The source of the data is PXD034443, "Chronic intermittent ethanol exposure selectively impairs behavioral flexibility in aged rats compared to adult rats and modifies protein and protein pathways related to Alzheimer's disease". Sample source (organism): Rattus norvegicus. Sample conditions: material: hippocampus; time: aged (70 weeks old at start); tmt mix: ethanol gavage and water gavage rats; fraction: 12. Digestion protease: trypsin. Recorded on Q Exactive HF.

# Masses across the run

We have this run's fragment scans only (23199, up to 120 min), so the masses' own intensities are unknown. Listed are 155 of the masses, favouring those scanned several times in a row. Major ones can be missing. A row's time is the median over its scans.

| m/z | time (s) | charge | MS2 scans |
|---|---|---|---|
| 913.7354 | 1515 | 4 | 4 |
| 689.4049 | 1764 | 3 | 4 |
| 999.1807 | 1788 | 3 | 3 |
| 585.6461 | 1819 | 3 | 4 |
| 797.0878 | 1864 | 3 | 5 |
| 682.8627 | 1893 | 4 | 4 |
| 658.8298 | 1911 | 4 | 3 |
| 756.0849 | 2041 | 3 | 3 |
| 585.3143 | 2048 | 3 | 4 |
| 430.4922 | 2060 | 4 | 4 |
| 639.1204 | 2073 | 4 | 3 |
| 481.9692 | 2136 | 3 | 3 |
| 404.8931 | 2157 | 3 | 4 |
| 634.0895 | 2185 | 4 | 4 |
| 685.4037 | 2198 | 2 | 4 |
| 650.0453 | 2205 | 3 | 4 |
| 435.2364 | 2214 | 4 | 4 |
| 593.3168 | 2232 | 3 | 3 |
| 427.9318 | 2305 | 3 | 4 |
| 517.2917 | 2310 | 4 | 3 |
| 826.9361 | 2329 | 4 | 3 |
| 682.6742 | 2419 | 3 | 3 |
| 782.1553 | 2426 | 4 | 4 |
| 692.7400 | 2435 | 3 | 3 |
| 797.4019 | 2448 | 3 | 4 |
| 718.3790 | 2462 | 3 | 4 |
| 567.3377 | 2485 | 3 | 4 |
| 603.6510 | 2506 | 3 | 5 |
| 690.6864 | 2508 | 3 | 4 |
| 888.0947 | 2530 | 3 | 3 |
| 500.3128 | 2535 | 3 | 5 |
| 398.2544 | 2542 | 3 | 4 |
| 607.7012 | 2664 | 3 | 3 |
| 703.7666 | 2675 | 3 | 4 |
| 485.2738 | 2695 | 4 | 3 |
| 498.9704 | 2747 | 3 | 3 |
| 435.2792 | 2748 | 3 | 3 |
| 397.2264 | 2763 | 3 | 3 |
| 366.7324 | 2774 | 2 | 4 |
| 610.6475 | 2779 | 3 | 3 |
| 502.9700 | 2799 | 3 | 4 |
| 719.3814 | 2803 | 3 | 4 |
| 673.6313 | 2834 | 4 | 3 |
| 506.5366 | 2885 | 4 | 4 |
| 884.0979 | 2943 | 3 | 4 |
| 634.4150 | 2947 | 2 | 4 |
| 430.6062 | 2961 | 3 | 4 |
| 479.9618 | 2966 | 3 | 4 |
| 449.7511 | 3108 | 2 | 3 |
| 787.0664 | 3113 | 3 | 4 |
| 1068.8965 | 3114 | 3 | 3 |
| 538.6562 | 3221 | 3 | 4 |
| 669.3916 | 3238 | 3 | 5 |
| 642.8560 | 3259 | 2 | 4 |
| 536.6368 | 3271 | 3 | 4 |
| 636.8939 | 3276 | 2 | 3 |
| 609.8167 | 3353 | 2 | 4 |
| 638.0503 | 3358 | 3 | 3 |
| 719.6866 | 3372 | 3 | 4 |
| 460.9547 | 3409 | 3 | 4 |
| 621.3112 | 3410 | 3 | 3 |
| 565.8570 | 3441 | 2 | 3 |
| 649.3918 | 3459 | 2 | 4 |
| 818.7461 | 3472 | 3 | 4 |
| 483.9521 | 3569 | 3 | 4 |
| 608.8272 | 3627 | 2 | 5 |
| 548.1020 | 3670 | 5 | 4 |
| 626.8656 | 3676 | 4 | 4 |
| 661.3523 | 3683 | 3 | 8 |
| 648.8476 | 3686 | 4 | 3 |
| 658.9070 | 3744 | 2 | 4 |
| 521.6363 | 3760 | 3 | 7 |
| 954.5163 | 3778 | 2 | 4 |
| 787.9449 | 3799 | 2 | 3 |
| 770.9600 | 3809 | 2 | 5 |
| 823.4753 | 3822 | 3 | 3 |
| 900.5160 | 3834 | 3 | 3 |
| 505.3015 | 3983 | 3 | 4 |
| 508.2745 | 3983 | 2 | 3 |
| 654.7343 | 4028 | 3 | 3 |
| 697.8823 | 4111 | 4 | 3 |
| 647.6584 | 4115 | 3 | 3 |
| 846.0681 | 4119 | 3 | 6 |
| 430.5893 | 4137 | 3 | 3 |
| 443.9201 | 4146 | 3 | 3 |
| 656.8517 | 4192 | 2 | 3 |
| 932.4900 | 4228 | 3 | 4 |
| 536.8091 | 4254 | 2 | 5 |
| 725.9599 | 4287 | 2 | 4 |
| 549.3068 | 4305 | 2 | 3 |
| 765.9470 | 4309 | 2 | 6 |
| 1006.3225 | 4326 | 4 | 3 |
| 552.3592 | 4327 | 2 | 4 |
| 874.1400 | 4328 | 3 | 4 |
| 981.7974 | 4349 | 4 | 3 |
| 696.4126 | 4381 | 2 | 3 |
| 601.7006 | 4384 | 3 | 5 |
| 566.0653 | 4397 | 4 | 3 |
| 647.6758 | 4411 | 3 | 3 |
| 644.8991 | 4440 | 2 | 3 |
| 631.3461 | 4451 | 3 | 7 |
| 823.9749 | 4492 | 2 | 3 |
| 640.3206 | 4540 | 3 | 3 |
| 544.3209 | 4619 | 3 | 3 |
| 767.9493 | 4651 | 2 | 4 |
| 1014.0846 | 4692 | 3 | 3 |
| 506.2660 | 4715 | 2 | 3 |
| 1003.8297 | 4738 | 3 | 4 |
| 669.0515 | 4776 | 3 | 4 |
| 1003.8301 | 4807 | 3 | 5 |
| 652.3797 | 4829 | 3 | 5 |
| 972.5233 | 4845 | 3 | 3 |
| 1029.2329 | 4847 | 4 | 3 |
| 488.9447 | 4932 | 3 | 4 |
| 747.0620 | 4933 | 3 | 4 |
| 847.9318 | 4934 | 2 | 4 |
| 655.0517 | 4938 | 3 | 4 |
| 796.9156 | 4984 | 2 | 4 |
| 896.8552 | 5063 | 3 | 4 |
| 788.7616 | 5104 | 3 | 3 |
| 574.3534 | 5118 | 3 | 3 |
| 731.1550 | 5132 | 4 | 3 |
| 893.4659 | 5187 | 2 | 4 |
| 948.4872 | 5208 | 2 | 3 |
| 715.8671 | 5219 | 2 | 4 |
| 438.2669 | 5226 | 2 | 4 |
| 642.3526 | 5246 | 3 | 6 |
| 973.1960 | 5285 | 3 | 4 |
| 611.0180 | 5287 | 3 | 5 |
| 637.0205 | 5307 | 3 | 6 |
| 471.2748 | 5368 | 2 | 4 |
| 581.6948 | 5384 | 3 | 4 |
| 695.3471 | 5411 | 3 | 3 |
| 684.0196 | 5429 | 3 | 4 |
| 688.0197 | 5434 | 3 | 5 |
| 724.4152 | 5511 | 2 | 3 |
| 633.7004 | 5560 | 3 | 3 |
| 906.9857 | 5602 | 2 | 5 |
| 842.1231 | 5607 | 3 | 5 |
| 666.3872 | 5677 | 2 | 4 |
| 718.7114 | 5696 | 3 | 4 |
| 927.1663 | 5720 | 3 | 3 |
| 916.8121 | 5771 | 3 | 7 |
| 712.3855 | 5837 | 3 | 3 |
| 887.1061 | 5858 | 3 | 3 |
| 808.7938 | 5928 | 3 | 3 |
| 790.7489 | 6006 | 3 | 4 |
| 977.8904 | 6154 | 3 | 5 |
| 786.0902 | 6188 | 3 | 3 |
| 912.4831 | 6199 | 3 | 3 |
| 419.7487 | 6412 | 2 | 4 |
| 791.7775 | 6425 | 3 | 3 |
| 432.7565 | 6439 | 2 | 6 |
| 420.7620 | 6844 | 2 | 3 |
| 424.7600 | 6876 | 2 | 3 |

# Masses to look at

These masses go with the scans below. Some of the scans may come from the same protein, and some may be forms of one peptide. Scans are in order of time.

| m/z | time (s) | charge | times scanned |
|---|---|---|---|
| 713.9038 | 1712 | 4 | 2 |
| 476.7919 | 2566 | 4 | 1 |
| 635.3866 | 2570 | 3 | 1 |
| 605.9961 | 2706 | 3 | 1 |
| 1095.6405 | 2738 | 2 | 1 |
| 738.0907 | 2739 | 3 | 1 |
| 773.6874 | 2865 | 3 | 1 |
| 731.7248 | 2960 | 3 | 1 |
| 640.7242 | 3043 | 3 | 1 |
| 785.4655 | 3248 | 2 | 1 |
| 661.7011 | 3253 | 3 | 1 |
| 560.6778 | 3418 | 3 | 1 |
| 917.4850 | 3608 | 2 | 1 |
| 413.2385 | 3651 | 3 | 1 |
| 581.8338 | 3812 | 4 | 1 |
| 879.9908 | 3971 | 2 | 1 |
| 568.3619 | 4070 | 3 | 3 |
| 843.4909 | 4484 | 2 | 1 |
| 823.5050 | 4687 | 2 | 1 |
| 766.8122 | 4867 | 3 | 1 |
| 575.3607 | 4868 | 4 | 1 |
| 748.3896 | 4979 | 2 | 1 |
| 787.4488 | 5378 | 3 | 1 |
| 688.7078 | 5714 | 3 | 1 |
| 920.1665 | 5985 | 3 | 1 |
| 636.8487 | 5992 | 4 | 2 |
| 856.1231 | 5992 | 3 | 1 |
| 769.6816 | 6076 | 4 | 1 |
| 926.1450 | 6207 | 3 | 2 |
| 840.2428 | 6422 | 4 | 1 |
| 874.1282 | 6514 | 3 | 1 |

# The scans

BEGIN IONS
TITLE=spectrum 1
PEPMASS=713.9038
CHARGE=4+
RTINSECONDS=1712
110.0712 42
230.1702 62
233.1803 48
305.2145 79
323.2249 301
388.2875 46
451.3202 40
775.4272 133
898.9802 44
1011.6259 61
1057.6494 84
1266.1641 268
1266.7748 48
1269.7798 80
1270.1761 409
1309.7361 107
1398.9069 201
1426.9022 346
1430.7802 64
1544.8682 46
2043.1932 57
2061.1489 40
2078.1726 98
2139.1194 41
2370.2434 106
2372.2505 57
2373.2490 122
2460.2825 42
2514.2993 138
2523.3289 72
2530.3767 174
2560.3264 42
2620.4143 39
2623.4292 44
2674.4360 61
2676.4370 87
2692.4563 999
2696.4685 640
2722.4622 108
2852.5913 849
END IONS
Peaks accounted for: nothing assigned
Hits: none found

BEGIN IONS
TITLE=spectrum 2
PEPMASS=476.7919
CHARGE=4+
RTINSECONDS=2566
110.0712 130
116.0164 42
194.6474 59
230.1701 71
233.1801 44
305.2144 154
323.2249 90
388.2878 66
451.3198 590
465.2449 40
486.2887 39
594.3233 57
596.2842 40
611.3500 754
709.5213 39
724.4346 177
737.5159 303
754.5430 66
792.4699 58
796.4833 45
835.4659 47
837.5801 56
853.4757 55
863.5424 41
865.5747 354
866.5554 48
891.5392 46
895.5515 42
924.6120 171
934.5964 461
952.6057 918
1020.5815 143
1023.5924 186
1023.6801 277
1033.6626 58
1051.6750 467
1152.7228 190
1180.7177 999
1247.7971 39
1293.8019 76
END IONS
Peaks accounted for:
y1+: 451.3198
y2+: 611.3500
y3+: 724.4346
y4+: 853.4757
b1+: 737.5159
b2+: 865.5747
b3+: 952.6057
b4+: 1051.6750
b5+: 1180.7177
b6+: 1293.8019
y2-NH3+: 594.3233
y4-H2O+: 835.4659
b3-H2O+: 934.5964
b4-H2O+: 1033.6626
a1+: 709.5213
a2+: 837.5801
a3+: 924.6120
a4+: 1023.6801
a5+: 1152.7228
tag ion: 305.2144
Hits:
  [+304.2071]-K[+304.2071]QSVELC[+57.0215]K[+304.2071], near certain, 99%
From: Clathrin heavy chain 1 (Cltc, P11442)

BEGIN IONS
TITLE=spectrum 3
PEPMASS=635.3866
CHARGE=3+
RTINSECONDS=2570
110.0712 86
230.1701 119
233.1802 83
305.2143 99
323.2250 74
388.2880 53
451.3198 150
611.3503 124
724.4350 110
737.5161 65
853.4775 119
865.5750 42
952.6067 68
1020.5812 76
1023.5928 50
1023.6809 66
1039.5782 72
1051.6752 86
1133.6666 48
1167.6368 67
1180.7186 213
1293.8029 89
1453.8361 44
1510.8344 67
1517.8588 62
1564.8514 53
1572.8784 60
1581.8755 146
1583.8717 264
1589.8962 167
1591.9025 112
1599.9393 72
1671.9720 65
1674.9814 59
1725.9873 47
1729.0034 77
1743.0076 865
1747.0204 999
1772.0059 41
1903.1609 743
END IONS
Same neutral mass as scan 2, at another charge and at about the same time. Shared peaks include that scan's b3+, b4+, b5+, b6+, y1+, y2+, y3+ and y4+.
Peaks accounted for:
y1+: 451.3198
y2+: 611.3503
y3+: 724.4350
y4+: 853.4775
y6+: 1039.5782
y7+: 1167.6368
b1+: 737.5161
b2+: 865.5750
b3+: 952.6067
b4+: 1051.6752
b5+: 1180.7186
b6+: 1293.8029
b7+: 1453.8361
a4+: 1023.6809
tag ion: 305.2143
Hits:
  [+304.2071]-K[+304.2071]QSVELC[+57.0215]K[+304.2071], near certain, 99%
From: Clathrin heavy chain 1 (Cltc, P11442)

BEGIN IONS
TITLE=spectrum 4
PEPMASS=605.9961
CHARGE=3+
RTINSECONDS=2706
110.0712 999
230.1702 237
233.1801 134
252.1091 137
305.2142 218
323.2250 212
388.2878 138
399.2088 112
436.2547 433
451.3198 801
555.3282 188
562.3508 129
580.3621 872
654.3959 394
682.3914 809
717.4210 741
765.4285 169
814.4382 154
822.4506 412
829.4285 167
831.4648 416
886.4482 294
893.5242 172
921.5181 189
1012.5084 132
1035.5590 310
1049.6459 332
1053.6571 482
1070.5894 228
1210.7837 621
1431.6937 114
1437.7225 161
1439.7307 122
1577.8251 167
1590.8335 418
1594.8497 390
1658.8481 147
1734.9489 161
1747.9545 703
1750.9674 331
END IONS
Peaks accounted for:
y1+: 451.3198
y2+: 580.3621
y3+: 717.4210
y4+: 831.4648
b1+: 436.2547
b3+: 682.3914
b4+: 829.4285
b5+: 886.4482
y2-H2O+: 562.3508
y4-NH3+: 814.4382
y7-CH4SO+: 1070.5894
b4-CH4SO+: 765.4285
b5-CH4SO+: 822.4506
b6-CH4SO+: 921.5181
b7-CH4SO+: 1035.5590
a2+: 555.3282
a3+: 654.3959
internal-NH: 252.1091
immonium H: 110.0712
tag ion: 305.2142
Hits:
  [+304.2071]-MFVM[+15.9949]GVNHEK[+304.2071], near certain, 99%
From: Glyceraldehyde-3-phosphate dehydrogenase (Gapdh, P04797)

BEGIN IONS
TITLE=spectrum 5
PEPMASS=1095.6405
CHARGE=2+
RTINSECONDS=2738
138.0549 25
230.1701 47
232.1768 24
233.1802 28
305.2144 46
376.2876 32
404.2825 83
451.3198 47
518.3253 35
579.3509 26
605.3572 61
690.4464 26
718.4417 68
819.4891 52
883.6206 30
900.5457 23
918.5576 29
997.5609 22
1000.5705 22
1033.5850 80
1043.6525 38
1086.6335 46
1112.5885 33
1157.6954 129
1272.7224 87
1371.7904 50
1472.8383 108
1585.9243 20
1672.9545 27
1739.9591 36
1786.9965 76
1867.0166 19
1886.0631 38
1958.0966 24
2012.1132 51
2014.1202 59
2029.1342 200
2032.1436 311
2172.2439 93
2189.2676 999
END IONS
Peaks accounted for:
y1+: 451.3198
y2+: 883.6206
y3+: 1043.6525
y4+: 1157.6954
y5+: 1272.7224
y6+: 1371.7904
y7+: 1472.8383
y8+: 1585.9243
y9+: 1672.9545
y10+: 1786.9965
b1+: 404.2825
b2+: 518.3253
b3+: 605.3572
b4+: 718.4417
b5+: 819.4891
b6+: 918.5576
b7+: 1033.5850
b10+: 1739.9591
b6-H2O+: 900.5457
a1+: 376.2876
a4+: 690.4464
precursor-H2O++: 1086.6335
tag ion: 305.2144
Hits:
  [+304.2071]-VNSITVDNC[+57.0215]K[+304.2071]K[+304.2071], near certain, 99%
From: Adenylyl cyclase-associated protein 2 (Cap2, P52481)

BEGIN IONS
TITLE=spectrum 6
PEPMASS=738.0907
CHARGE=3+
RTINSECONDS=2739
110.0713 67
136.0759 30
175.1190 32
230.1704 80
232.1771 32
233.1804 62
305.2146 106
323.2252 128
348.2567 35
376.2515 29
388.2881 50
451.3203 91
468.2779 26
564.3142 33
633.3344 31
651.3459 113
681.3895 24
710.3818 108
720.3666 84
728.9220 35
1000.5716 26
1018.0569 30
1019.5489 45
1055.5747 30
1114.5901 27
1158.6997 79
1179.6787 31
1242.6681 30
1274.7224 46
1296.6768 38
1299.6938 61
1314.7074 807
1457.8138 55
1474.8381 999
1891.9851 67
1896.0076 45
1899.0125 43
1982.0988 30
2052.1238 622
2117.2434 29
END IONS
Peaks accounted for:
y1+: 451.3203
b7+: 1055.5747
tag ion: 305.2146
Hits:
  [+304.2071]-VNSITVDNC[+57.0215]K[+304.2071]K[+304.2071] with a sodium ion in place of a proton (+21.982 Da) (unlocalised), long shot, 35%
  another sequence or form, likely, 65%
From: Adenylyl cyclase-associated protein 2 (Cap2, P52481), if the peptide is right

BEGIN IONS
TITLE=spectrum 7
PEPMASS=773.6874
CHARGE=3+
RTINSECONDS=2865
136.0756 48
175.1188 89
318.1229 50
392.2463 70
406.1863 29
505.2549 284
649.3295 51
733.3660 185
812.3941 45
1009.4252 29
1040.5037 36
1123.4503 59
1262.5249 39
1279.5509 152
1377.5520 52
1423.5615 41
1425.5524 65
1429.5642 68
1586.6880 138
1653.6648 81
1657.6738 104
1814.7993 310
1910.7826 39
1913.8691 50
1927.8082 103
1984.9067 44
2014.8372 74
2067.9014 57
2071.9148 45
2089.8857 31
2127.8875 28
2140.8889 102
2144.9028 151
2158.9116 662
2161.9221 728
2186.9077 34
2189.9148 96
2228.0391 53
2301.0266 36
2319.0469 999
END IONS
Peaks accounted for:
y1+: 175.1188
y3+: 406.1863
y4+: 505.2549
y6+: 733.3660
y9+: 1123.4503
y10+: 1279.5509
y15+: 1927.8082
b1+: 392.2463
b3+: 649.3295
b4+: 812.3941
b6+: 1040.5037
b10+: 1586.6880
b12+: 1814.7993
b13+: 1913.8691
b14+: 1984.9067
y2-NH3+: 318.1229
y10-NH3+: 1262.5249
y11-NH3+: 1377.5520
y15-NH3+: 1910.7826
precursor+: 2319.0469
immonium Y: 136.0756
Hits:
  [+304.2071]-SPC[+57.0215]YIDRDC[+57.0215]DLDVAC[+57.0215]R, near certain, 99%
From: Aldehyde dehydrogenase family 3 member A2 (Aldh3a2, P30839)

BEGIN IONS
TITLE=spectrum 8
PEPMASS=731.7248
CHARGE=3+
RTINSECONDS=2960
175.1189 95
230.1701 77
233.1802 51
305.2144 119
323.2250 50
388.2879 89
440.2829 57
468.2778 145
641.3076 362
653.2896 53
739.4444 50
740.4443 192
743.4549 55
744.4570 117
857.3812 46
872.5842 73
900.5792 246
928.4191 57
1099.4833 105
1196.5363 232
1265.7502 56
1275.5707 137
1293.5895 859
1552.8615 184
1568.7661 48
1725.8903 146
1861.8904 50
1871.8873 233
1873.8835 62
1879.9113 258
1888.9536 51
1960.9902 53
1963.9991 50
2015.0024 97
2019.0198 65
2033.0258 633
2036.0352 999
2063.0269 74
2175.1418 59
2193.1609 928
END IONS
Peaks accounted for:
y1+: 175.1189
y5+: 641.3076
y7+: 857.3812
y8+: 928.4191
y10+: 1099.4833
y11+: 1196.5363
y12+: 1293.5895
y13+: 1725.8903
b1+: 468.2778
b2+: 900.5792
b6+: 1265.7502
b9+: 1552.8615
y12-H2O+: 1275.5707
a1+: 440.2829
a2+: 872.5842
precursor+: 2193.1609
tag ion: 305.2144
Hits:
  [+304.2071]-YK[+304.2071]PPGNATDMSTFR, near certain, 99%
From: Intraflagellar transport protein 81 homolog (Ift81, P83829)

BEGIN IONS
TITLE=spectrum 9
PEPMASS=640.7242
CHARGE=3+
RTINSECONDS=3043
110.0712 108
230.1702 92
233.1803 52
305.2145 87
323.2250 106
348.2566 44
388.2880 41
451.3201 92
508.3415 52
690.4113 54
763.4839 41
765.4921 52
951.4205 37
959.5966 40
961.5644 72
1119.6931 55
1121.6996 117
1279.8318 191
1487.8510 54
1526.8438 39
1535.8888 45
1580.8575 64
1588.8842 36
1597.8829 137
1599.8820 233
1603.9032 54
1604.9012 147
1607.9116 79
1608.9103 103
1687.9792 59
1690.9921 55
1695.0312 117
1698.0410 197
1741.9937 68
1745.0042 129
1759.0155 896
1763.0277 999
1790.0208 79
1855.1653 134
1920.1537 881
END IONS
Peaks accounted for:
y1+: 451.3201
y2+: 508.3415
y7+: 961.5644
b4+: 690.4113
b6+: 959.5966
precursor+: 1920.1537
tag ion: 305.2145
Hits:
  [+304.2071]-NASLIRPLGEGGK[+304.2071], very likely, 90%
From: Conserved oligomeric Golgi complex subunit 5 (Cog5, A0A8I6G993)

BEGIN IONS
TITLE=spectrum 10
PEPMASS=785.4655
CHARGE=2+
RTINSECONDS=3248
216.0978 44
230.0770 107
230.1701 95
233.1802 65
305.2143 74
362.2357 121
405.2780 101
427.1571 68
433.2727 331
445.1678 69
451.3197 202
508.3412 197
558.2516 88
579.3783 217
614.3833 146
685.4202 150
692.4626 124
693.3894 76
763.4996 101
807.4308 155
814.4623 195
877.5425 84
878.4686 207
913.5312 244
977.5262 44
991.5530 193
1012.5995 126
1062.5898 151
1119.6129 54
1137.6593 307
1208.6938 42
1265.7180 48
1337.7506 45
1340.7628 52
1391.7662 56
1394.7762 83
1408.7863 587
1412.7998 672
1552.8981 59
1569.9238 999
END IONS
Peaks accounted for:
y1+: 451.3197
y2+: 508.3412
y3+: 579.3783
y4+: 692.4626
y5+: 763.4996
y6+: 877.5425
y8+: 1137.6593
y9+: 1208.6938
b1+: 362.2357
b2+: 433.2727
b4+: 693.3894
b5+: 807.4308
b6+: 878.4686
b7+: 991.5530
b8+: 1062.5898
b9+: 1119.6129
a2+: 405.2780
precursor+: 1569.9238
tag ion: 305.2143
Hits:
  [+304.2071]-GAPYNALAGK[+304.2071], near certain, 99%
From: Neudesin (Nenf, Q6IUR5)

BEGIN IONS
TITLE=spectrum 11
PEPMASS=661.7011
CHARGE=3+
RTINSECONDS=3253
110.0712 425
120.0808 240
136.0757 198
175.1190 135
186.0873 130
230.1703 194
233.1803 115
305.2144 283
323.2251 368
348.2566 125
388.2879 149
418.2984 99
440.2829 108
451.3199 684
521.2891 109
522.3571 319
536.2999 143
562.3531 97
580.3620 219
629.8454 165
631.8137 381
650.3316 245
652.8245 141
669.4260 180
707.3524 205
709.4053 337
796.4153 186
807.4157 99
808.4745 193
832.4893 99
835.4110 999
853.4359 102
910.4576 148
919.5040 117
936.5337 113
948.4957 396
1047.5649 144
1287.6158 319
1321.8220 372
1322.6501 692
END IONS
Peaks accounted for:
y1+: 451.3199
y2+: 580.3620
y3+: 709.4053
y4+: 808.4745
y5+: 936.5337
b2+: 521.2891
b3+: 650.3316
b4+: 707.3524
b5+: 835.4110
b6+: 948.4957
b7+: 1047.5649
y2-H2O+: 562.3531
y5-NH3+: 919.5040
a5+: 807.4157
internal-GQ: 186.0873
tag ion: 305.2144
Hits:
  [+304.2071]-SEEGQLVQVEEK[+304.2071], near certain, 99%
From: ATP-binding cassette sub-family C member 5 (Abcc5, Q9QYM0)

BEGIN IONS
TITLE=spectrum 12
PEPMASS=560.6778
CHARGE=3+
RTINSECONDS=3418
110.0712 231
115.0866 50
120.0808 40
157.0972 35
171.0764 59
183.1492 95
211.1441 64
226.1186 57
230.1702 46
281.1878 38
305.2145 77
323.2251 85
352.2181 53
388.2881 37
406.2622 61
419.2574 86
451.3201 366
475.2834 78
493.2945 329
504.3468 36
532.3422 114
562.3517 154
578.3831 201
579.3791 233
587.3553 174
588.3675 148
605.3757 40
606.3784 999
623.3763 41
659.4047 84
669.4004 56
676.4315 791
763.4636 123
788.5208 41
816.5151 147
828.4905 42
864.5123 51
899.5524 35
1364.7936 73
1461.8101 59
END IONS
Peaks accounted for:
y1+: 451.3201
y2+: 579.3791
y3+: 676.4315
y4+: 763.4636
y5+: 864.5123
b1+: 406.2622
b2+: 493.2945
b3+: 606.3784
b5+: 816.5151
y2-NH3+: 562.3517
y3-NH3+: 659.4047
b2-H2O+: 475.2834
b3-H2O+: 588.3675
b6-H2O+: 899.5524
a3+: 578.3831
a5+: 788.5208
internal-IP-CO: 183.1492
internal-IP: 211.1441
internal-PQ: 226.1186
tag ion: 305.2145
Hits:
  [+304.2071]-TSIPLTSPQK[+304.2071], near certain, 99%
From: Ganglioside GM2 activator (Gm2a, A0A8I6A5G9)

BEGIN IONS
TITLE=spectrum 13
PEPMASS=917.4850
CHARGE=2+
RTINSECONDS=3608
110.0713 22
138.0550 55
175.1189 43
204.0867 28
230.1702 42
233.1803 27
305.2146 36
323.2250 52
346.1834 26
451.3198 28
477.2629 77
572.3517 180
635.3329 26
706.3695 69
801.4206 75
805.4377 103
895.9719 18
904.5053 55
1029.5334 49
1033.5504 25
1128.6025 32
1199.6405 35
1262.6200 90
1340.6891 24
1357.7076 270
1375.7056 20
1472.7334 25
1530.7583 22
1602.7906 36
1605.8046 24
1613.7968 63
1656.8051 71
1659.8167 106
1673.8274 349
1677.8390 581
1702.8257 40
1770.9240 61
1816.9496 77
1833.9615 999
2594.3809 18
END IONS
Peaks accounted for:
y1+: 175.1189
y3+: 346.1834
y5+: 572.3517
y7+: 801.4206
y9+: 1029.5334
y10+: 1128.6025
y11+: 1199.6405
y13+: 1357.7076
y14+: 1472.7334
b2+: 477.2629
b4+: 635.3329
b5+: 706.3695
b6+: 805.4377
b7+: 904.5053
b8+: 1033.5504
b10+: 1262.6200
b11+: 1375.7056
y13-NH3+: 1340.6891
precursor+: 1833.9615
tag ion: 305.2146
Hits:
  [+304.2071]-GDGTAVVENDIIGNR, near certain, 99%
From: F-box protein 10 (Fbxo10, A0ABK0LMG6)

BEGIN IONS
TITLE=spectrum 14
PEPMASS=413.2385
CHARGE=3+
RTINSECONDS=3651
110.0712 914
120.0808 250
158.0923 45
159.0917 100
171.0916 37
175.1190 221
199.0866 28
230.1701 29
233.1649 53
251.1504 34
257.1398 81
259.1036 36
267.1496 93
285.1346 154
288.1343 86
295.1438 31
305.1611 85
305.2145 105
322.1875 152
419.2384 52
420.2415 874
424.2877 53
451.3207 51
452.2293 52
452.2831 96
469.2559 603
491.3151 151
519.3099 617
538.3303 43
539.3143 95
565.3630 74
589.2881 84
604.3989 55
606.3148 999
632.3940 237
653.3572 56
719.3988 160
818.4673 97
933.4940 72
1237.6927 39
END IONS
Peaks accounted for:
y1+: 175.1190
y2+: 322.1875
y3+: 469.2559
y4+: 606.3148
y5+: 719.3988
y6+: 818.4673
b1+: 420.2415
b2+: 519.3099
b3+: 632.3940
y1-NH3+: 158.0923
y2-NH3+: 305.1611
y3-NH3+: 452.2293
y4-NH3+: 589.2881
a2+: 491.3151
a3+: 604.3989
internal-IH: 251.1504
internal-HF-CO: 257.1398
internal-FF-CO: 267.1496
internal-HF: 285.1346
internal-FF: 295.1438
immonium H: 110.0712
immonium F: 120.0808
tag ion: 305.2145
Hits:
  [+304.2071]-DVIHFFR, near certain, 99%
From: Double-strand break repair protein MRE11 (Mre11, Q9JIM0)

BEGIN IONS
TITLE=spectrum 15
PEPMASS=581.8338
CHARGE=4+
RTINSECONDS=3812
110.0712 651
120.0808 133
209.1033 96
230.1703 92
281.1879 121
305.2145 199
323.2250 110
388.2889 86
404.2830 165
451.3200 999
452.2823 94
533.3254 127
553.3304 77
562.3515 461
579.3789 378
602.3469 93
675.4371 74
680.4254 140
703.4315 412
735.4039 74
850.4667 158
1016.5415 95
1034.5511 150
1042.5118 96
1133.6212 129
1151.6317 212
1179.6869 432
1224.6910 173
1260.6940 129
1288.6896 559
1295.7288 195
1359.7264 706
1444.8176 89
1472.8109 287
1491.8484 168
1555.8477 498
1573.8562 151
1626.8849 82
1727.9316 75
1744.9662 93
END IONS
Peaks accounted for:
y1+: 451.3200
y2+: 579.3789
y3+: 680.4254
b1+: 404.2830
b2+: 533.3254
b4+: 703.4315
b5+: 850.4667
b8+: 1151.6317
b9+: 1288.6896
b10+: 1359.7264
b11+: 1472.8109
b12+: 1573.8562
b7-H2O+: 1034.5511
b8-H2O+: 1133.6212
b9-CH4SO+: 1224.6910
b10-CH4SO+: 1295.7288
b12-H2O+: 1555.8477
b13-H2O+: 1626.8849
b14-H2O+: 1727.9316
a3+: 562.3515
a4+: 675.4371
a9+: 1260.6940
a11+: 1444.8176
internal-HA: 209.1033
immonium H: 110.0712
tag ion: 305.2145
Hits:
  [+304.2071]-VEGLM[+15.9949]TTVHAITATQK[+304.2071], near certain, 99%
From: Glyceraldehyde-3-phosphate dehydrogenase (Gapdh, P04797)

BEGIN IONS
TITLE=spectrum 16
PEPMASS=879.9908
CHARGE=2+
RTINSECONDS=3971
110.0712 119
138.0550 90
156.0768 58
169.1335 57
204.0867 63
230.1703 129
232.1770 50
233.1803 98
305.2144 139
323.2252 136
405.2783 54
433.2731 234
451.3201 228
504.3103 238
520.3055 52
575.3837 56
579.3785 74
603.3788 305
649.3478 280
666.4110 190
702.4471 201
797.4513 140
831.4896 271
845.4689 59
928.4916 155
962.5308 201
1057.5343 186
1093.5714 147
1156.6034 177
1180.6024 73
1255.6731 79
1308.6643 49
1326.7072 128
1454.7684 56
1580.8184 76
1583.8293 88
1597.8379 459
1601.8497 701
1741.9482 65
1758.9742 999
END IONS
Peaks accounted for:
y1+: 451.3201
y2+: 579.3785
y3+: 666.4110
y4+: 797.4513
y5+: 928.4916
y6+: 1057.5343
y7+: 1156.6034
y8+: 1255.6731
y9+: 1326.7072
b1+: 433.2731
b2+: 504.3103
b3+: 603.3788
b4+: 702.4471
b5+: 831.4896
b6+: 962.5308
b7+: 1093.5714
b8+: 1180.6024
b9+: 1308.6643
a1+: 405.2783
a3+: 575.3837
precursor+: 1758.9742
tag ion: 305.2144
Hits:
  [+304.2071]-QAVVEMMSQK[+304.2071], near certain, 99%
From: Prefoldin subunit 5 (Pfdn5, B5DFN4)

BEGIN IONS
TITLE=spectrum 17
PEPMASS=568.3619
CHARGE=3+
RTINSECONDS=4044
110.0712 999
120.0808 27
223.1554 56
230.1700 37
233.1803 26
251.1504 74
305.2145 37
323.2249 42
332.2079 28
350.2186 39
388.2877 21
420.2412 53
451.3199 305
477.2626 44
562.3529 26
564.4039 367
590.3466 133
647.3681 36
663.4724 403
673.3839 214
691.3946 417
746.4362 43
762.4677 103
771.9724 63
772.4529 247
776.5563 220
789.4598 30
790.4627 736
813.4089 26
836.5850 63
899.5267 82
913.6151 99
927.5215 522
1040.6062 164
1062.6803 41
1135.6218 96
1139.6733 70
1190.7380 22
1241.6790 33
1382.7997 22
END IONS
Peaks accounted for:
y1+: 451.3199
y2+: 564.4039
y3+: 663.4724
y4+: 776.5563
y5+: 913.6151
b1+: 420.2412
b2+: 477.2626
b3+: 590.3466
b4+: 691.3946
b5+: 790.4627
b6+: 927.5215
b7+: 1040.6062
b8+: 1139.6733
b4-H2O+: 673.3839
b5-H2O+: 772.4529
a5+: 762.4677
a6+: 899.5267
precursor-H2O+++: 562.3529
internal-HL-CO: 223.1554
internal-HL: 251.1504
internal-VHL: 350.2186
immonium H: 110.0712
tag ion: 305.2145
Hits:
  [+304.2071]-DGLTVHLVIK[+304.2071], near certain, 99%
From: Ubiquilin-1 (Ubqln1, Q9JJP9)

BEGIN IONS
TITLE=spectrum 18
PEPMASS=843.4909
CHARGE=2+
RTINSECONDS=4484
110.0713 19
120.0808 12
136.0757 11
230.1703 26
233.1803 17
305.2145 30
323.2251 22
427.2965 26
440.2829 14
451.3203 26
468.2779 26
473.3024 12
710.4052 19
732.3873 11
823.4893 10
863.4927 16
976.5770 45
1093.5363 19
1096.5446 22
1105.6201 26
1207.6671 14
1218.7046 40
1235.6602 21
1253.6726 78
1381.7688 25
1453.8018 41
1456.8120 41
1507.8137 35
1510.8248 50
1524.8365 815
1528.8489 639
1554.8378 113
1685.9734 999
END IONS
Peaks accounted for: nothing assigned
Hits: none found

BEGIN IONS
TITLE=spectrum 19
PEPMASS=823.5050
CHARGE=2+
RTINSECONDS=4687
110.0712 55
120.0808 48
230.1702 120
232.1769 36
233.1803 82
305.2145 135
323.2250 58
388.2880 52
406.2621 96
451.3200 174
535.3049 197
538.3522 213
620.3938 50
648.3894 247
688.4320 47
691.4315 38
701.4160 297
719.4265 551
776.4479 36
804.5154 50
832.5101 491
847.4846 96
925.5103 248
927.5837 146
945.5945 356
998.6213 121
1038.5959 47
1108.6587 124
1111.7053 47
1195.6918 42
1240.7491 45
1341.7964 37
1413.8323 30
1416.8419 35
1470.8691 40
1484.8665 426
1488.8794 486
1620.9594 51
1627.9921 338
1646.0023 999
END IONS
Peaks accounted for:
y1+: 451.3200
y2+: 538.3522
y3+: 701.4160
y5+: 927.5837
y6+: 998.6213
y7+: 1111.7053
y8+: 1240.7491
b1+: 406.2621
b2+: 535.3049
b3+: 648.3894
b4+: 719.4265
b5+: 832.5101
b6+: 945.5945
b7+: 1108.6587
b8+: 1195.6918
a3+: 620.3938
a4+: 691.4315
a5+: 804.5154
precursor+: 1646.0023
tag ion: 305.2145
Hits:
  [+304.2071]-TELAILYSK[+304.2071], near certain, 99%
From: Clathrin heavy chain 1 (Cltc, P11442)

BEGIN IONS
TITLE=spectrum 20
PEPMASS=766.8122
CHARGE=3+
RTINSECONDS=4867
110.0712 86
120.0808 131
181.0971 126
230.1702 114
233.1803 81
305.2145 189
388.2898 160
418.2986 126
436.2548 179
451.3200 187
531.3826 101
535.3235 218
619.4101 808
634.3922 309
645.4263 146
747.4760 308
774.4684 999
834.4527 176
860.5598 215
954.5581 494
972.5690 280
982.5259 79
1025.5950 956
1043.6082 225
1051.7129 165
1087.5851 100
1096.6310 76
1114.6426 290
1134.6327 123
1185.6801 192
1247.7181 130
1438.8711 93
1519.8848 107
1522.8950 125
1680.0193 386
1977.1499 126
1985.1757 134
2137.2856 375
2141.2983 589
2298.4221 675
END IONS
Peaks accounted for:
y1+: 451.3200
y3+: 619.4101
y4+: 1051.7129
y7+: 1438.8711
b1+: 436.2548
b2+: 535.3235
b3+: 634.3922
b4+: 747.4760
b5+: 860.5598
b7+: 1134.6327
b8+: 1247.7181
b9+: 1680.0193
precursor+: 2298.4221
tag ion: 305.2145
Hits:
  [+304.2071]-MVVLLC[+57.0215]NLK[+304.2071]PAK[+304.2071], near certain, 99%
From: Aminoacyl tRNA synthetase complex-interacting multifunctional protein 1 (Aimp1, Q4G079)

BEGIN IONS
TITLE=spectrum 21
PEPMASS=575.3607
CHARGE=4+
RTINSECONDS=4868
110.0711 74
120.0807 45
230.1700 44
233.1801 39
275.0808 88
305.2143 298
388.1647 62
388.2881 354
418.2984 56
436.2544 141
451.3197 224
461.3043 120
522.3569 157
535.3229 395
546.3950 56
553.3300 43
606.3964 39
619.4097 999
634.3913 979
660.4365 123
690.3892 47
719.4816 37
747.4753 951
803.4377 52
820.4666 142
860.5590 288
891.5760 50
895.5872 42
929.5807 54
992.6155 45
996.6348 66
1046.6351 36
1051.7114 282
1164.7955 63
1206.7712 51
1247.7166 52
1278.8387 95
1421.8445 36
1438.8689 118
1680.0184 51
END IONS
The same neutral mass as scan 20, in a different charge state and at about the same time. The peaks in common include scan 20's b4+, b5+, b8+, b9+, y1+, y3+, y4+ and y7+.
Peaks accounted for:
y1+: 451.3197
y2+: 522.3569
y3+: 619.4097
y4+: 1051.7114
y5+: 1164.7955
y6+: 1278.8387
y7+: 1438.8689
b1+: 436.2544
b2+: 535.3229
b3+: 634.3913
b4+: 747.4753
b5+: 860.5590
b8+: 1247.7166
b9+: 1680.0184
y7-NH3+: 1421.8445
a3+: 606.3964
a4+: 719.4816
internal-C[+57.0215]N: 275.0808
internal-LC[+57.0215]N: 388.1647
internal-LK[+304.2071]: 546.3950
internal-NLK[+304.2071]: 660.4365
internal-C[+57.0215]NLK[+304.2071]: 820.4666
tag ion: 305.2143
Hits:
  [+304.2071]-MVVLLC[+57.0215]NLK[+304.2071]PAK[+304.2071], near certain, 99%
From: Aminoacyl tRNA synthetase complex-interacting multifunctional protein 1 (Aimp1, Q4G079)

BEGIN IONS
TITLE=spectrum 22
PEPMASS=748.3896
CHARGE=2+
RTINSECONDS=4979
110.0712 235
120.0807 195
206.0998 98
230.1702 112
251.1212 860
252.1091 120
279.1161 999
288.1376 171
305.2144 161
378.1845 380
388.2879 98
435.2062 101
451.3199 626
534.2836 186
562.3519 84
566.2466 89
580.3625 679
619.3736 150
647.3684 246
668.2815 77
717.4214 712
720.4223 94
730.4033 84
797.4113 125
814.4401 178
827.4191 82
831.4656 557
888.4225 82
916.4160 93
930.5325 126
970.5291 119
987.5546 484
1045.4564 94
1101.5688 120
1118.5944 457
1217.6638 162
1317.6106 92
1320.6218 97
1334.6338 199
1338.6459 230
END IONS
Relative to scan 4, this peptide measures about 320.20 Da lighter. The peaks in common include that scan's y1+, y2+, y3+ and y4+. Moved by the same mass: that scan's b5+ to 566.2466.
Peaks accounted for:
y1+: 451.3199
y2+: 580.3625
y3+: 717.4214
y4+: 831.4656
y5+: 930.5325
y6+: 987.5546
y7+: 1118.5944
y8+: 1217.6638
b2+: 279.1161
b3+: 378.1845
b5+: 566.2466
b8+: 916.4160
b9+: 1045.4564
y2-H2O+: 562.3519
y4-NH3+: 814.4401
y6-NH3+: 970.5291
y7-NH3+: 1101.5688
a2+: 251.1212
a8+: 888.4225
internal-NH: 252.1091
internal-VMG: 288.1376
internal-FVMG: 435.2062
immonium H: 110.0712
immonium F: 120.0807
tag ion: 305.2144
Hits:
  MFVMGVNHEK[+304.2071], near certain, 99%
From: Glyceraldehyde-3-phosphate dehydrogenase (Gapdh, P04797)

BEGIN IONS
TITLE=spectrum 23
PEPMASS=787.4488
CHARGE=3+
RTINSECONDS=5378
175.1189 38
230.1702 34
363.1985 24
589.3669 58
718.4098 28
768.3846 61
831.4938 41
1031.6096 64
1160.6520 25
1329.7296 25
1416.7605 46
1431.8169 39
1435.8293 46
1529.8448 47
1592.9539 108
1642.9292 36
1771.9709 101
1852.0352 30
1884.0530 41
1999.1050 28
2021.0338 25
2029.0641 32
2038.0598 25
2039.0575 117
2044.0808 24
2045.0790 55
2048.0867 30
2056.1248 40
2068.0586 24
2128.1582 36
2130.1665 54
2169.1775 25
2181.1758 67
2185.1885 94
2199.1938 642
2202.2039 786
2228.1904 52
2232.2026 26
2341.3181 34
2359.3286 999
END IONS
Peaks accounted for:
y1+: 175.1189
y3+: 363.1985
y5+: 589.3669
y6+: 718.4098
y7+: 831.4938
y9+: 1031.6096
y10+: 1160.6520
y11+: 1592.9539
y14+: 1852.0352
y15+: 1999.1050
b5+: 768.3846
b7+: 1329.7296
b8+: 1416.7605
b9+: 1529.8448
b10+: 1642.9292
b11+: 1771.9709
b15-NH3+: 2169.1775
Hits:
  [+304.2071]-GFGSDK[+304.2071]ESILELITSR, near certain, 99%
From: Annexin A6 (Anxa6, P48037)

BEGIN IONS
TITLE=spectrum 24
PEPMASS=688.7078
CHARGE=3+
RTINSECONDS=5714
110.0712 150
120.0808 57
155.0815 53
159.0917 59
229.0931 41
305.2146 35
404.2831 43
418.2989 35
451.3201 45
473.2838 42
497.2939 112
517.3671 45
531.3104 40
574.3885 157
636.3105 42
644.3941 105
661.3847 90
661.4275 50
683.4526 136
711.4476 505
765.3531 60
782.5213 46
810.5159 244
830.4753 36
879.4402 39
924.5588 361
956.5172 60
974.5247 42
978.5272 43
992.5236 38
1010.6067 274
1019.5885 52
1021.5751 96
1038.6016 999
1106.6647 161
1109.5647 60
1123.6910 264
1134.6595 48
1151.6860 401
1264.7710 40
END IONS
Peaks accounted for:
y5+: 636.3105
y6+: 765.3531
b2+: 531.3104
b3+: 644.3941
b4+: 830.4753
b6+: 974.5247
b6-H2O+: 956.5172
immonium W: 159.0917
tag ion: 305.2146
Hits:
  [+304.2071]-PELWGSVLLESNPYR, very likely, 90%
From: Clathrin heavy chain 1 (Cltc, P11442)

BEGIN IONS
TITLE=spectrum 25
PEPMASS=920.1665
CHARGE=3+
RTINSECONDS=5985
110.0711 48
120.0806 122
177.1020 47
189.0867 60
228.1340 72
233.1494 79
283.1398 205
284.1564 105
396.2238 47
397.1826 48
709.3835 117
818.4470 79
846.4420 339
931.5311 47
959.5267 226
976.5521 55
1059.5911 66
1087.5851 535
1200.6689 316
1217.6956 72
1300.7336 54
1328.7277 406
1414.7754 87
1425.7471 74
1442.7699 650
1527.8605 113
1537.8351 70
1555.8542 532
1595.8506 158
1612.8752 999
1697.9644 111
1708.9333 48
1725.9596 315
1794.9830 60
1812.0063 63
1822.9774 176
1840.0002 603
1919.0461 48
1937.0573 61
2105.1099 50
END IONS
Peaks accounted for:
y2+: 233.1494
b3+: 709.3835
b4+: 846.4420
b5+: 959.5267
b6+: 1087.5851
b7+: 1200.6689
b8+: 1328.7277
b9+: 1442.7699
b10+: 1555.8542
b11+: 1612.8752
b12+: 1725.9596
b13+: 1840.0002
b14+: 1937.0573
b9-NH3+: 1425.7471
b10-H2O+: 1537.8351
b11-NH3+: 1595.8506
b12-NH3+: 1708.9333
b13-NH3+: 1822.9774
b14-H2O+: 1919.0461
b16-NH3+: 2105.1099
a4+: 818.4470
a5+: 931.5311
a6+: 1059.5911
a8+: 1300.7336
a9+: 1414.7754
a10+: 1527.8605
a12+: 1697.9644
a13+: 1812.0063
internal-ST: 189.0867
internal-NL: 228.1340
internal-NPA: 283.1398
internal-INPA: 396.2238
internal-NPAN: 397.1826
immonium H: 110.0711
immonium F: 120.0806
Hits:
  [+304.2071]-FQEHLQLQNLGINPANIGFSTL, near certain, 99%
From: Clathrin heavy chain 1 (Cltc, P11442)

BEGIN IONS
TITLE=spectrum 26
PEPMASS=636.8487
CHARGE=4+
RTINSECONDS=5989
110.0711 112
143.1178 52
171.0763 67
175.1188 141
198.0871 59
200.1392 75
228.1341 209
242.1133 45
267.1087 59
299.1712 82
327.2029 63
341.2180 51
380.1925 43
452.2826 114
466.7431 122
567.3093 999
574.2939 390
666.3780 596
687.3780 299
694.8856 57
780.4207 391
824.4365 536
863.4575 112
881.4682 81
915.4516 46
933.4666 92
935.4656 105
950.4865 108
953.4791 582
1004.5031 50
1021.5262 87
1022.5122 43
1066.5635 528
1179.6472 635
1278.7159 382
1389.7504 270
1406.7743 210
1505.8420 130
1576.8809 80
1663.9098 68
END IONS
Peaks accounted for:
y1+: 175.1188
y5+: 574.2939
y6+: 687.3780
y7+: 824.4365
y8+: 953.4791
y9+: 1066.5635
y10+: 1179.6472
y11+: 1278.7159
y12+: 1406.7743
y13+: 1505.8420
y14+: 1576.8809
y15+: 1663.9098
b1+: 452.2826
b2+: 567.3093
b3+: 666.3780
b4+: 780.4207
b5+: 881.4682
y8-H2O+: 935.4656
y12-NH3+: 1389.7504
y12-H2O++: 694.8856
b5-H2O+: 863.4575
b6-H2O+: 950.4865
b7-H2O+: 1021.5262
b7-NH3+: 1022.5122
internal-VQ-CO: 200.1392
internal-VQ: 228.1341
internal-EH: 267.1087
internal-AVQ: 299.1712
internal-VQV: 327.2029
internal-QVL: 341.2180
internal-IEH: 380.1925
immonium H: 110.0711
Hits:
  [+304.2071]-FDVNTSAVQVLIEHIGNLDR, near certain, 99%
From: Clathrin heavy chain 1 (Cltc, P11442)

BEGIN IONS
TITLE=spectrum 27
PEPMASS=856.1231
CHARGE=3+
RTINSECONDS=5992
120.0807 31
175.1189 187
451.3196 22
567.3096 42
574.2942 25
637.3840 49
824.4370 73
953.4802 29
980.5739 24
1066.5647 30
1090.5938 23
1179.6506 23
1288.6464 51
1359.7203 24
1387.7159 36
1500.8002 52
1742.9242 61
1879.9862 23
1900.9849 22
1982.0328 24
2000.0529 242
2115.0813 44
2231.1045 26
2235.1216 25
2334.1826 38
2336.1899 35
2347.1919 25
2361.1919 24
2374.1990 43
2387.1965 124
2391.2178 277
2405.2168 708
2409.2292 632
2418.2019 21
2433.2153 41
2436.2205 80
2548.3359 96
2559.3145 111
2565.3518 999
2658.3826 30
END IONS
Peaks accounted for: nothing assigned
Hits: none found

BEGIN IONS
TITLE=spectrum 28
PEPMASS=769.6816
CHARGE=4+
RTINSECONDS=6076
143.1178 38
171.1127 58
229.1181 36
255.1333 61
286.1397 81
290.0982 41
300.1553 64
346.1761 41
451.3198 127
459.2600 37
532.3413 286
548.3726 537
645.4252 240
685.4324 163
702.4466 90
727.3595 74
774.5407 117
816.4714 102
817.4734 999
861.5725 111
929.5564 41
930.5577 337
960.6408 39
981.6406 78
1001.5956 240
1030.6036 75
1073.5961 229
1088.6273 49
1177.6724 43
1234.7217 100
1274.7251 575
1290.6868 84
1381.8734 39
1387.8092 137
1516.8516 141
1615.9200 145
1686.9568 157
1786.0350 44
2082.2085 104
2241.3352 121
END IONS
Peaks accounted for:
y1+: 451.3198
y2+: 548.3726
y3+: 685.4324
y4+: 816.4714
y5+: 929.5564
y6+: 1030.6036
y7+: 1177.6724
y8+: 1274.7251
y9+: 1387.8092
y10+: 1516.8516
y11+: 1615.9200
y12+: 1686.9568
y13+: 1786.0350
b3+: 532.3413
b4+: 645.4252
b5+: 702.4466
b6+: 817.4734
b7+: 930.5577
b8+: 1001.5956
b9+: 1088.6273
b11+: 1290.6868
internal-GL-CO: 143.1178
internal-GL: 171.1127
internal-DL: 229.1181
internal-LGD: 286.1397
internal-SSD: 290.0982
internal-DLA: 300.1553
internal-PFT: 346.1761
internal-LPFT: 459.2600
internal-PFTLMH: 727.3595
Hits:
  [+304.2071]-GGLLGDLASSDVAVELPFTLMHPK[+304.2071], near certain, 99%
From: Beta-arrestin-1 (Arrb1, P29066)

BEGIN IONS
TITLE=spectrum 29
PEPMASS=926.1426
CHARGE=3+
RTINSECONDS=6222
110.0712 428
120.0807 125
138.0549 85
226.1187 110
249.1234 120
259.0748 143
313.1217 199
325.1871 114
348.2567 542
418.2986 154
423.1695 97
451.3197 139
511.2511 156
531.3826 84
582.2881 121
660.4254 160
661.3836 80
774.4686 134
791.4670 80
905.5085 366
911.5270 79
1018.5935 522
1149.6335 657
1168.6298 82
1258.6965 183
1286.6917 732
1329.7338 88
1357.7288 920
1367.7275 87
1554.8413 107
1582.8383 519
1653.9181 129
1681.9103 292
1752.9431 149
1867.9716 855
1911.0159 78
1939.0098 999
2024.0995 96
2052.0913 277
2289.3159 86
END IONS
Peaks accounted for:
y2+: 313.1217
b1+: 418.2986
b2+: 531.3826
b3+: 660.4254
b4+: 791.4670
b5+: 905.5085
b6+: 1018.5935
b7+: 1149.6335
b8+: 1286.6917
b9+: 1357.7288
b11+: 1582.8383
b12+: 1681.9103
b13+: 1752.9431
b14+: 1867.9716
b15+: 1939.0098
b16+: 2052.0913
b19++: 1168.6298
y2-CH4SO+: 249.1234
y3-H2O+: 423.1695
a8+: 1258.6965
a9+: 1329.7338
a11+: 1554.8413
a12+: 1653.9181
a15+: 1911.0159
a16+: 2024.0995
internal-PQ: 226.1187
internal-PQV: 325.1871
internal-PQVAD: 511.2511
internal-PQVADA: 582.2881
immonium H: 110.0712
immonium F: 120.0807
Hits:
  [+304.2071]-LLEMNLMHAPQVADAILGNQM[+15.9949]F, near certain, 99%
From: Clathrin heavy chain 1 (Cltc, P11442)

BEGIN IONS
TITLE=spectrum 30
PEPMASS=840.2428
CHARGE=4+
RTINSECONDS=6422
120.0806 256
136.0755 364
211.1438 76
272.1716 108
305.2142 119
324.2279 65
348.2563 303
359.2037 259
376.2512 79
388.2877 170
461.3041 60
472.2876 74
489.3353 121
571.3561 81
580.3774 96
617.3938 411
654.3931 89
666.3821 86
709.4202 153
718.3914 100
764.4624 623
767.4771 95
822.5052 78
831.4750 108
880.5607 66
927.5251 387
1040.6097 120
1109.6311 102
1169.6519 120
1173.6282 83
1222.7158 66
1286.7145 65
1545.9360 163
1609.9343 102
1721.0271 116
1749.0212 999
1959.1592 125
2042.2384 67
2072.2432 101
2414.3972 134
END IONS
Peaks accounted for:
y2+: 272.1716
y3+: 359.2037
y4+: 472.2876
y5+: 571.3561
y6+: 718.3914
y7+: 831.4750
y10+: 1173.6282
y11+: 1286.7145
y14+: 1609.9343
y15+: 2042.2384
b1+: 376.2512
b2+: 489.3353
b3+: 617.3938
b4+: 764.4624
b5+: 927.5251
b6+: 1040.6097
b7+: 1169.6519
b9+: 1749.0212
b11+: 1959.1592
b12+: 2072.2432
b15+: 2414.3972
y6-CH4SO+: 654.3931
y7-CH4SO+: 767.4771
y8-CH4SO+: 880.5607
y10-CH4SO+: 1109.6311
y11-CH4SO+: 1222.7158
y14-CH4SO+: 1545.9360
a1+: 348.2563
a9+: 1721.0271
internal-PL: 211.1438
internal-PLL: 324.2279
internal-FK[+304.2071]: 580.3774
internal-PLLLND: 666.3821
internal-EFK[+304.2071]: 709.4202
internal-LEFK[+304.2071]: 822.5052
immonium F: 120.0806
immonium Y: 136.0755
tag ion: 305.2142
Hits:
  [+304.2071]-AIQFYLEFK[+304.2071]PLLLNDLLM[+15.9949]VLSPR, near certain, 99%
From: Clathrin heavy chain 1 (Cltc, P11442)

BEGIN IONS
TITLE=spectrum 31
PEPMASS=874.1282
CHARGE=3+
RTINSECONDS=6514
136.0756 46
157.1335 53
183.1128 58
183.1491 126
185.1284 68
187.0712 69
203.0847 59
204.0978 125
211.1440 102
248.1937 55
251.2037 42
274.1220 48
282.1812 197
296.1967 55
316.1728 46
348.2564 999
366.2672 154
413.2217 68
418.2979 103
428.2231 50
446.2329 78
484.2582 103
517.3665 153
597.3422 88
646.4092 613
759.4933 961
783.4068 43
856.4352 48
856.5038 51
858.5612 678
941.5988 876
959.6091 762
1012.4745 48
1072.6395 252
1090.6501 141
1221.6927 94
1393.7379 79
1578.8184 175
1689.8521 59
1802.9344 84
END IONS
Peaks accounted for:
y2+: 204.0978
b1+: 418.2979
b2+: 517.3665
b3+: 646.4092
b4+: 759.4933
b5+: 858.5612
b6+: 959.6091
b7+: 1090.6501
b8+: 1221.6927
b10+: 1393.7379
b12+: 1578.8184
y2-NH3+: 187.0712
y8-NH3+: 783.4068
b6-H2O+: 941.5988
b7-H2O+: 1072.6395
b13-H2O+: 1689.8521
b14-H2O+: 1802.9344
internal-IA-CO: 157.1335
internal-LP-CO: 183.1491
internal-IA: 185.1284
internal-AM: 203.0847
internal-LP: 211.1440
internal-AMA: 274.1220
internal-PIA: 282.1812
internal-PIAM: 413.2217
internal-PIAMA: 484.2582
internal-PIAMAL: 597.3422
Hits:
  [+304.2071]-LVELVTMMGDQGELPIAMALAN, near certain, 99%
From: Neurofibromin (Nf1, P97526)

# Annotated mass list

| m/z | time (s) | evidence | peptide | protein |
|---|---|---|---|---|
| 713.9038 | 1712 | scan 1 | not assigned | - |
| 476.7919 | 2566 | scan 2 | [+304.2071]-K[+304.2071]QSVELC[+57.0215]K[+304.2071] | Cltc |
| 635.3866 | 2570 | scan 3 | [+304.2071]-K[+304.2071]QSVELC[+57.0215]K[+304.2071] | Cltc |
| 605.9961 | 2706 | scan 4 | [+304.2071]-MFVM[+15.9949]GVNHEK[+304.2071] | Gapdh |
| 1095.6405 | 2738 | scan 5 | [+304.2071]-VNSITVDNC[+57.0215]K[+304.2071]K[+304.2071] | Cap2 |
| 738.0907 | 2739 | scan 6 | [+304.2071]-VNSITVDNC[+57.0215]K[+304.2071]K[+304.2071] with a sodium ion in place of a proton (+21.982 Da) (unlocalised) (only a guess) | Cap2, if the peptide is right |
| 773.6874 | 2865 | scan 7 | [+304.2071]-SPC[+57.0215]YIDRDC[+57.0215]DLDVAC[+57.0215]R | Aldh3a2 |
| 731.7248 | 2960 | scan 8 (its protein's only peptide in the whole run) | [+304.2071]-YK[+304.2071]PPGNATDMSTFR | Ift81 (rests on one peptide) |
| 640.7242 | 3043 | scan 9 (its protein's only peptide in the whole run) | [+304.2071]-NASLIRPLGEGGK[+304.2071] | Cog5 (rests on one peptide) |
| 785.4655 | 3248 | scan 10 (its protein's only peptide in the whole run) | [+304.2071]-GAPYNALAGK[+304.2071] | Nenf (rests on one peptide) |
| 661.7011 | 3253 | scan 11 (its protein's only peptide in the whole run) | [+304.2071]-SEEGQLVQVEEK[+304.2071] | Abcc5 (rests on one peptide) |
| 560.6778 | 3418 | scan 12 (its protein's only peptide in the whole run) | [+304.2071]-TSIPLTSPQK[+304.2071] | Gm2a (rests on one peptide) |
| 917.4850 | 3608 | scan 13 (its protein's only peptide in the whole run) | [+304.2071]-GDGTAVVENDIIGNR | Fbxo10 (rests on one peptide) |
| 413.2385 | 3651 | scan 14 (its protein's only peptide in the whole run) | [+304.2071]-DVIHFFR | Mre11 (rests on one peptide) |
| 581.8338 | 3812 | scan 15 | [+304.2071]-VEGLM[+15.9949]TTVHAITATQK[+304.2071] | Gapdh |
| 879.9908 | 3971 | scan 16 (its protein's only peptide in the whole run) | [+304.2071]-QAVVEMMSQK[+304.2071] | Pfdn5 (rests on one peptide) |
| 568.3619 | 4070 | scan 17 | [+304.2071]-DGLTVHLVIK[+304.2071] | Ubqln1 |
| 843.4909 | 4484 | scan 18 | not assigned | - |
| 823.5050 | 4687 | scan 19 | [+304.2071]-TELAILYSK[+304.2071] | Cltc |
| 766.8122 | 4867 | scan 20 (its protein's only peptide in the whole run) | [+304.2071]-MVVLLC[+57.0215]NLK[+304.2071]PAK[+304.2071] | Aimp1 (rests on one peptide) |
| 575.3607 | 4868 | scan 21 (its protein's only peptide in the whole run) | [+304.2071]-MVVLLC[+57.0215]NLK[+304.2071]PAK[+304.2071] | Aimp1 (rests on one peptide) |
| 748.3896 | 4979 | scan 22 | MFVMGVNHEK[+304.2071] | Gapdh |
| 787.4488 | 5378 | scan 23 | [+304.2071]-GFGSDK[+304.2071]ESILELITSR | Anxa6 |
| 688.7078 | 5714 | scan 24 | [+304.2071]-PELWGSVLLESNPYR | Cltc |
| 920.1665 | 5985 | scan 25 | [+304.2071]-FQEHLQLQNLGINPANIGFSTL | Cltc |
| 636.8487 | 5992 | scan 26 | [+304.2071]-FDVNTSAVQVLIEHIGNLDR | Cltc |
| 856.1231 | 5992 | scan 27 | not assigned | - |
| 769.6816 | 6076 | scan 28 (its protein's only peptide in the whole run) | [+304.2071]-GGLLGDLASSDVAVELPFTLMHPK[+304.2071] | Arrb1 (rests on one peptide) |
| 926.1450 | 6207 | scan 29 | [+304.2071]-LLEMNLMHAPQVADAILGNQM[+15.9949]F | Cltc |
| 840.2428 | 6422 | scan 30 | [+304.2071]-AIQFYLEFK[+304.2071]PLLLNDLLM[+15.9949]VLSPR | Cltc |
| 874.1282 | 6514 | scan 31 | [+304.2071]-LVELVTMMGDQGELPIAMALAN | Nf1 |

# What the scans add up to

- Scans 2, 3, 19, 24, 25, 26, 29 and 30: 7 peptides of Clathrin heavy chain 1 (Cltc, P11442). These scans cover residues 9-30, 584-605, 953-967, 1075-1094, 1318-1326, 1407-1429 and 1522-1529 of its 1675 residues.
- Scans 4, 15 and 22: 2 peptides of Glyceraldehyde-3-phosphate dehydrogenase (Gapdh, P04797). These scans cover residues 128-137 and 169-184 of its 333 residues.